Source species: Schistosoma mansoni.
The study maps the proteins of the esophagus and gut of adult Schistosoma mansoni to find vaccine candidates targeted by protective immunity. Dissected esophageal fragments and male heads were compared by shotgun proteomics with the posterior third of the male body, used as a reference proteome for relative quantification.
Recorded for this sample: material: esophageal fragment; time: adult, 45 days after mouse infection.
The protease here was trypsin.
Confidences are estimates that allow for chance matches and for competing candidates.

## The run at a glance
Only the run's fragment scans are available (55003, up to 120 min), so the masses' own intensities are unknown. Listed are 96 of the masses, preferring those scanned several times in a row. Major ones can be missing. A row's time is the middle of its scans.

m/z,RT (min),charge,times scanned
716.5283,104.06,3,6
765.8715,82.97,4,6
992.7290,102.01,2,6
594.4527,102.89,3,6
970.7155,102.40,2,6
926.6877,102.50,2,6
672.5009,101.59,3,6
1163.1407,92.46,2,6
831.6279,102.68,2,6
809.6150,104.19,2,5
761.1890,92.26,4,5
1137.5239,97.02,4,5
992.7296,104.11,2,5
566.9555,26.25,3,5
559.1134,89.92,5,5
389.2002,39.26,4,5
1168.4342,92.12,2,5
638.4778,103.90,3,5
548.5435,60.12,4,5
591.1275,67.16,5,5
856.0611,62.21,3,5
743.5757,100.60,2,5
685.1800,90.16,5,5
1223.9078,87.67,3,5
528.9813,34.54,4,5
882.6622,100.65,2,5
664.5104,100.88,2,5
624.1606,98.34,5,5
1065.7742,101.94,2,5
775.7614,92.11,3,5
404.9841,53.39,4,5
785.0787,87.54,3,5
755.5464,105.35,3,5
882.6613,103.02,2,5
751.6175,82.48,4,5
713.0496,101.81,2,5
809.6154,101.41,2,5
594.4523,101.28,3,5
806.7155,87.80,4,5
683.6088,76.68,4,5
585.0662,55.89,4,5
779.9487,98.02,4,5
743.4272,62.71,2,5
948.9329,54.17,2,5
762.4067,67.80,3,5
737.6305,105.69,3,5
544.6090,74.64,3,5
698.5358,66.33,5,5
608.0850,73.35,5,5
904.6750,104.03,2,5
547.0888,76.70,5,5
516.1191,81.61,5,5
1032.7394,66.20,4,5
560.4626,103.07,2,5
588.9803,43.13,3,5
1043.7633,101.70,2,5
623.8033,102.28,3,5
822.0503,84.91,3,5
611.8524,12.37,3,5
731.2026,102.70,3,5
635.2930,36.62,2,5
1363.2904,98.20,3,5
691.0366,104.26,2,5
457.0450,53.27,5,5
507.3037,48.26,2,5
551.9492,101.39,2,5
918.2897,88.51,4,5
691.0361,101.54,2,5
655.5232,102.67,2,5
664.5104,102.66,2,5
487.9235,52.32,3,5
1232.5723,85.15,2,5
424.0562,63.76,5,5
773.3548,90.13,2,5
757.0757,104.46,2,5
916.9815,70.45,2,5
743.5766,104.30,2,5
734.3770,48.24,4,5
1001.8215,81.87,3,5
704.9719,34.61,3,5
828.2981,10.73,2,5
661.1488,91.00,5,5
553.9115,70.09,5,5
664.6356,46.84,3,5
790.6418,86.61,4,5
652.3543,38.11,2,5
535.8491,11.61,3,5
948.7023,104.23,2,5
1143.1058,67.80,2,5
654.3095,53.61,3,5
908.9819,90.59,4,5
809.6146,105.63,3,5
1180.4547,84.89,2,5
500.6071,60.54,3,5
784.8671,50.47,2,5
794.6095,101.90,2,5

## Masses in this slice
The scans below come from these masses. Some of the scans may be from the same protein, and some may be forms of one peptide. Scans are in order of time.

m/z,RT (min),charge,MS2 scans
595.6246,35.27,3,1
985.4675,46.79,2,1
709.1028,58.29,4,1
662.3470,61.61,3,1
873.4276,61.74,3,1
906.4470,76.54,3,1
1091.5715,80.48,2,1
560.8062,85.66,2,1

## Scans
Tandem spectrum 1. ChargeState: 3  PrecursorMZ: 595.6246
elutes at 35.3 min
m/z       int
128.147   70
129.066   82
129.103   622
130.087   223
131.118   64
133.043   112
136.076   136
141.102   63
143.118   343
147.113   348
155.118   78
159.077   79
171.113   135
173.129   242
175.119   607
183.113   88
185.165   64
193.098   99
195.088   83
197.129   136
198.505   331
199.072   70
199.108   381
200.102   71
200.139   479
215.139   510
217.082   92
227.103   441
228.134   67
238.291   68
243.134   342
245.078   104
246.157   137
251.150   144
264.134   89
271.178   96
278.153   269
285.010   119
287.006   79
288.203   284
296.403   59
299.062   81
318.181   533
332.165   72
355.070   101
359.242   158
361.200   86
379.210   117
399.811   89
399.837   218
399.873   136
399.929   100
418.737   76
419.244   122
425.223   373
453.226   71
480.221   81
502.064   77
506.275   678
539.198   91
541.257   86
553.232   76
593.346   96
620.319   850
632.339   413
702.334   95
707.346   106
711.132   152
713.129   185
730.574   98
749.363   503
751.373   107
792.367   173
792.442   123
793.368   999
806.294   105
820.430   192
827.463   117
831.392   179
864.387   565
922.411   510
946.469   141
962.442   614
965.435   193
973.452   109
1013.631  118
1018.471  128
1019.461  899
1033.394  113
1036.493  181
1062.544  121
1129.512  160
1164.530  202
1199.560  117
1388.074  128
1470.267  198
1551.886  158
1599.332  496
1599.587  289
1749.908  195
First choice: LEQLHGAATDENSMIR
Assignment confidence: almost certain
Protein: Protein kinase (A0A3Q0KL05)
Fragment assignments: 175.119 [y1+]; 288.203 [y2+]; 419.244 [y3+]; 506.275 [y4+]; 620.319 [y5+]; 749.363 [y6+]; 864.387 [y7+]; 965.435 [y8+]; 1164.530 [y11+]; 243.134 [b2+]; 820.430 [b8+]; 271.178 [y2-NH3+]; 1018.471 [y9-H2O+]; 215.139 [a2+]; 792.442 [a8+]; 200.102 [internal GAA]; 332.165 [internal SMI]; 379.210 [internal QLH]

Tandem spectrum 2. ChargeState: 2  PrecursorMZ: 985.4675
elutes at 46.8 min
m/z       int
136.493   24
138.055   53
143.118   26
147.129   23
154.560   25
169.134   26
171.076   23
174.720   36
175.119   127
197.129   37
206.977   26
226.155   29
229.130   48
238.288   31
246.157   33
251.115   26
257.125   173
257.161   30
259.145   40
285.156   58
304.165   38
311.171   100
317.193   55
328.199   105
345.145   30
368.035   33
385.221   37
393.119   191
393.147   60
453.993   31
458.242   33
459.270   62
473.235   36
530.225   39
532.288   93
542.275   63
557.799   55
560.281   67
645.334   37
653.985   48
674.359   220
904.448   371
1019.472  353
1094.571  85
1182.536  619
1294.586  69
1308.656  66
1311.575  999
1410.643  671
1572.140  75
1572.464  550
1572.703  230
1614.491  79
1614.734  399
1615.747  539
First choice: AAGGVGFVEYDTESQAAAAR
Assignment confidence: almost certain
Protein: Putative small nuclear ribonucleoprotein U1a,U2b (G4VK64)
Fragment assignments: 175.119 [y1+]; 246.157 [y2+]; 317.193 [y3+]; 459.270 [y5+]; 674.359 [y7+]; 904.448 [y9+]; 1019.472 [y10+]; 1182.536 [y11+]; 1311.575 [y12+]; 1410.643 [y13+]; 1614.734 [y15+]; 257.125 [b4+]; 560.281 [b7+]; 229.130 [y2-NH3+]; 542.275 [b7-H2O+]; 532.288 [a7+]; 285.156 [internal AGGV]; 304.165 [internal VGF]; 1615.747 [y15+ iso1]

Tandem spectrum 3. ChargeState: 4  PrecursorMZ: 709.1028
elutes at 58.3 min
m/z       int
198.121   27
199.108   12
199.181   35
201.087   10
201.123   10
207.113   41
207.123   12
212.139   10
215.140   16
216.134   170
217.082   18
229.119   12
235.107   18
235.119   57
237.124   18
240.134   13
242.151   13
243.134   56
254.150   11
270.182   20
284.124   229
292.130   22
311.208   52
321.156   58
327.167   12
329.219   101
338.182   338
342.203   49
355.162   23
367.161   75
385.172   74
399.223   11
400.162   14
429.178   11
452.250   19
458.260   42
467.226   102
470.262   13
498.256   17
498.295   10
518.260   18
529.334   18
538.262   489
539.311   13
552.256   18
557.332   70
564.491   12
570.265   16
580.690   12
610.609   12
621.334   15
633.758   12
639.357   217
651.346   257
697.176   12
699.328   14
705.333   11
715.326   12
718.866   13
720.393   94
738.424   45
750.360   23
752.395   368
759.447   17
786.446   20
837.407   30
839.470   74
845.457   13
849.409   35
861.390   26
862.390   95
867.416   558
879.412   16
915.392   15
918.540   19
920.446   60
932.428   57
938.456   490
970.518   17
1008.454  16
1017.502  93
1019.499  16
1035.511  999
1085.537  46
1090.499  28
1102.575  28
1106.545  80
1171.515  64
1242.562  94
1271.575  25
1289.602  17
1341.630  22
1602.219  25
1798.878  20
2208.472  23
First choice: SKIEVYFPHYATYQAPADTLAEYR
Assignment confidence: almost certain
Protein: Guanine nucleotide-binding protein G(s) subunit alpha (P30669)
Fragment assignments: 338.182 [y2+]; 467.226 [y3+]; 538.262 [y4+]; 651.346 [y5+]; 752.395 [y6+]; 867.416 [y7+]; 938.456 [y8+]; 1035.511 [y9+]; 518.260 [y9++]; 1106.545 [y10+]; 705.333 [y18+++]; 216.134 [b2+]; 329.219 [b3+]; 458.260 [b4+]; 557.332 [b5+]; 720.393 [b6+]; 718.866 [b12++]; 1798.878 [b15+]; 321.156 [y2-NH3+]; 849.409 [y7-H2O+]; 920.446 [y8-H2O+]; 1017.502 [y9-H2O+]; 198.121 [b2-H2O+]; 199.108 [b2-NH3+]; 311.208 [b3-H2O+]; 529.334 [a5+]; 201.087 [internal AE]; 201.123 [internal EV-CO]; 207.113 [internal YA-CO]; 207.123 [internal PH-CO]; 215.140 [internal TL]; 217.082 [internal DT]; 229.119 [internal EV]; 235.107 [internal YA]; 235.119 [internal PH]; 240.134 [internal APA]; 243.134 [internal IE]; 284.124 [internal PAD]; 292.130 [internal YQ]; 342.203 [internal IEV]; 355.162 [internal APAD]; 385.172 [internal PADT]; 498.256 [internal PADTL]; 570.265 [internal PHYAT]

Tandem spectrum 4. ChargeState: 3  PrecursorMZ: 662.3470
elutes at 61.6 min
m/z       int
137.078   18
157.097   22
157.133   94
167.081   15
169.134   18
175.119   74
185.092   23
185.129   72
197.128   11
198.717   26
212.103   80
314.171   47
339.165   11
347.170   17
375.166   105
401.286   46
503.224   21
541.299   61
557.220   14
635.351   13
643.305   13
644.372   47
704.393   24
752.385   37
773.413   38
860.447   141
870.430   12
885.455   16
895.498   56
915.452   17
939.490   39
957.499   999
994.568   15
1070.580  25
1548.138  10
First choice: ALEVGAPNYIPSEQDILR
Assignment confidence: almost certain
Protein: Guanine nucleotide-binding protein G(s) subunit alpha (P30669)
Fragment assignments: 175.119 [y1+]; 401.286 [y3+]; 644.372 [y5+]; 773.413 [y6+]; 860.447 [y7+]; 957.499 [y8+]; 1070.580 [y9+]; 185.129 [b2+]; 314.171 [b3+]; 541.299 [b6+]; 752.385 [b8+]; 915.452 [b9+]; 939.490 [y8-H2O+]; 157.133 [a2+]; 157.097 [internal VG]; 167.081 [internal PS-H2O]; 185.092 [internal PS]; 212.103 [internal PN]; 375.166 [internal PNY]; 557.220 [internal PSEQD]

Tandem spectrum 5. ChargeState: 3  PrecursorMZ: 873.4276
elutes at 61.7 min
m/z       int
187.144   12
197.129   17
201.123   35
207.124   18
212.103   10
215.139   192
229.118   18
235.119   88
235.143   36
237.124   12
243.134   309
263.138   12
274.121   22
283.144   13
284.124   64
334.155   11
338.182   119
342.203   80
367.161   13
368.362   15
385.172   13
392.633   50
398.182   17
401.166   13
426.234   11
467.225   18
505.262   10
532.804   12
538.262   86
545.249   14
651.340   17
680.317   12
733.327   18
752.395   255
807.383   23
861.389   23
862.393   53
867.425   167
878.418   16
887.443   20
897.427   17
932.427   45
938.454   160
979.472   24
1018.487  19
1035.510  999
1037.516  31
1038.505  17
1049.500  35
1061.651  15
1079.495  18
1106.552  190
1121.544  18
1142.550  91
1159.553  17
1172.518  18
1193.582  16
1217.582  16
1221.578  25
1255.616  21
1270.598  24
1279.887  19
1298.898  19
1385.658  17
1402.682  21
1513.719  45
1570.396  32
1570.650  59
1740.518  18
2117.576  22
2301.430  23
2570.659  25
Compared with scan 3, the neutral mass is about 215.12 Da lighter. Recurring here: that scan's y3+, y4+, y5+, y6+, y7+, y8+, y9+ and y10+. Moved by the same mass: that scan's b4+ to 243.134 (b2+ here), b5+ to 342.203 (b3+ here), b6+ to 505.262 (b4+ here).
First choice: IEVYFPHYATYQAPADTLAEYR
Assignment confidence: almost certain
Protein: Guanine nucleotide-binding protein G(s) subunit alpha (P30669)
Fragment assignments: 338.182 [y2+]; 467.225 [y3+]; 538.262 [y4+]; 651.340 [y5+]; 752.395 [y6+]; 867.425 [y7+]; 938.454 [y8+]; 1035.510 [y9+]; 1106.552 [y10+]; 243.134 [b2+]; 342.203 [b3+]; 505.262 [b4+]; 1049.500 [b8+]; 1221.578 [b10+]; 1018.487 [y9-NH3+]; 1217.582 [y11-NH3+]; 215.139 [a2+]; 201.123 [internal EV-CO]; 207.124 [internal PH-CO]; 229.118 [internal EV]; 235.119 [internal PH]; 235.143 [internal VY-CO]; 263.138 [internal VY]; 284.124 [internal PAD]; 385.172 [internal PADT]; 398.182 [internal PHY]; 545.249 [internal YFPH]; 733.327 [internal PHYATY]

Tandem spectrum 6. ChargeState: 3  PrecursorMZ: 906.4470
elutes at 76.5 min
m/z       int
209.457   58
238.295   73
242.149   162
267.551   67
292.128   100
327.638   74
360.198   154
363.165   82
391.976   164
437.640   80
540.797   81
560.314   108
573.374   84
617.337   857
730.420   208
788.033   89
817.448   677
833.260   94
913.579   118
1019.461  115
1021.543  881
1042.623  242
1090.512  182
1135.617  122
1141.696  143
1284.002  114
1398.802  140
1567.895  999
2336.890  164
First choice: IQFGEITDDAYQSDLGFSLGSLGQR
Assignment confidence: highly likely
Protein: U4/U6 small nuclear ribonucleoprotein Prp31 (G4LW82)
Fragment assignments: 360.198 [y3+]; 560.314 [y5+]; 617.337 [y6+]; 730.420 [y7+]; 817.448 [y8+]; 1021.543 [y10+]; 242.149 [b2+]; 1019.461 [b9+]; 1090.512 [b10+]; 292.128 [internal YQ]; 363.165 [internal AYQ]
Apparently also in the isolation window: VNNSQEVENLITLLAR, charge 2, m/z 907.00; its peaks: 573.374 [y5+]; 913.579 [y8+]; 1042.623 [y9+]; 1141.696 [y10+]; 1398.802 [y12+]

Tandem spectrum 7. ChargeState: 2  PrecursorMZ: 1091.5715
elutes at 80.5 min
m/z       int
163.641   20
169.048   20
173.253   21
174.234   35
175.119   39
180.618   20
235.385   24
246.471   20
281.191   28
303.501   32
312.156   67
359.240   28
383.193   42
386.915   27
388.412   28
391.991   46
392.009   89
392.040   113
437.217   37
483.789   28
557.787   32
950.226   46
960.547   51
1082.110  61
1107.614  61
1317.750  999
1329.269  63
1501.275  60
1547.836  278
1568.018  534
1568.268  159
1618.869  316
First choice: ESLAYATEPLFTSLNSVLAR
Assignment confidence: highly likely
Protein: Protein kinase (A0A3Q0KL05)
Fragment assignments: 175.119 [y1+]; 359.240 [y3+]; 960.547 [y9+]; 1107.614 [y10+]; 1317.750 [y12+]; 1547.836 [y14+]; 1618.869 [y15+]; 312.156 [b3-H2O+]; 383.193 [b4-H2O+]

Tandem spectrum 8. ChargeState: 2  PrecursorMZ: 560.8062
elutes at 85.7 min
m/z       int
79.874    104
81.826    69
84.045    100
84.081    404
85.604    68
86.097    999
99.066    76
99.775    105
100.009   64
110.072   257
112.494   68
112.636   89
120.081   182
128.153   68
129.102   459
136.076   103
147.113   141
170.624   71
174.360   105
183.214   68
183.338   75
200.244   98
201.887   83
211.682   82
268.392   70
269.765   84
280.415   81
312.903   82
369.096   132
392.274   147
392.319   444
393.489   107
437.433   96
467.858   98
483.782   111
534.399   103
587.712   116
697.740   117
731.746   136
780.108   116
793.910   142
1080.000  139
First choice: no reliable match

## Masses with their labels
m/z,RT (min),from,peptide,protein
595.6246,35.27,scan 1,LEQLHGAATDENSMIR,Protein kinase (A0A3Q0KL05)
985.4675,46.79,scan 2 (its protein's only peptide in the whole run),AAGGVGFVEYDTESQAAAAR,"Putative small nuclear ribonucleoprotein U1a,U2b (G4VK64) (rests on one peptide)"
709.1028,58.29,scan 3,SKIEVYFPHYATYQAPADTLAEYR,Guanine nucleotide-binding protein G(s) subunit alpha (P30669)
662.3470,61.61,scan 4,ALEVGAPNYIPSEQDILR,Guanine nucleotide-binding protein G(s) subunit alpha (P30669)
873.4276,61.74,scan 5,IEVYFPHYATYQAPADTLAEYR,Guanine nucleotide-binding protein G(s) subunit alpha (P30669)
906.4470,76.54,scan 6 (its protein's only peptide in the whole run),IQFGEITDDAYQSDLGFSLGSLGQR,U4/U6 small nuclear ribonucleoprotein Prp31 (G4LW82) (rests on one peptide)
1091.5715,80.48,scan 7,ESLAYATEPLFTSLNSVLAR,Protein kinase (A0A3Q0KL05)
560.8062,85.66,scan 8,unknown,-

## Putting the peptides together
- Scans 1 and 7: 2 peptides of Protein kinase (A0A3Q0KL05). These scans cover residues 106-125 and 596-611 of its 903 residues.
- Scans 3, 4 and 5: 3 peptides of Guanine nucleotide-binding protein G(s) subunit alpha (P30669). These scans cover residues 166-183 and 290-313 of its 379 residues.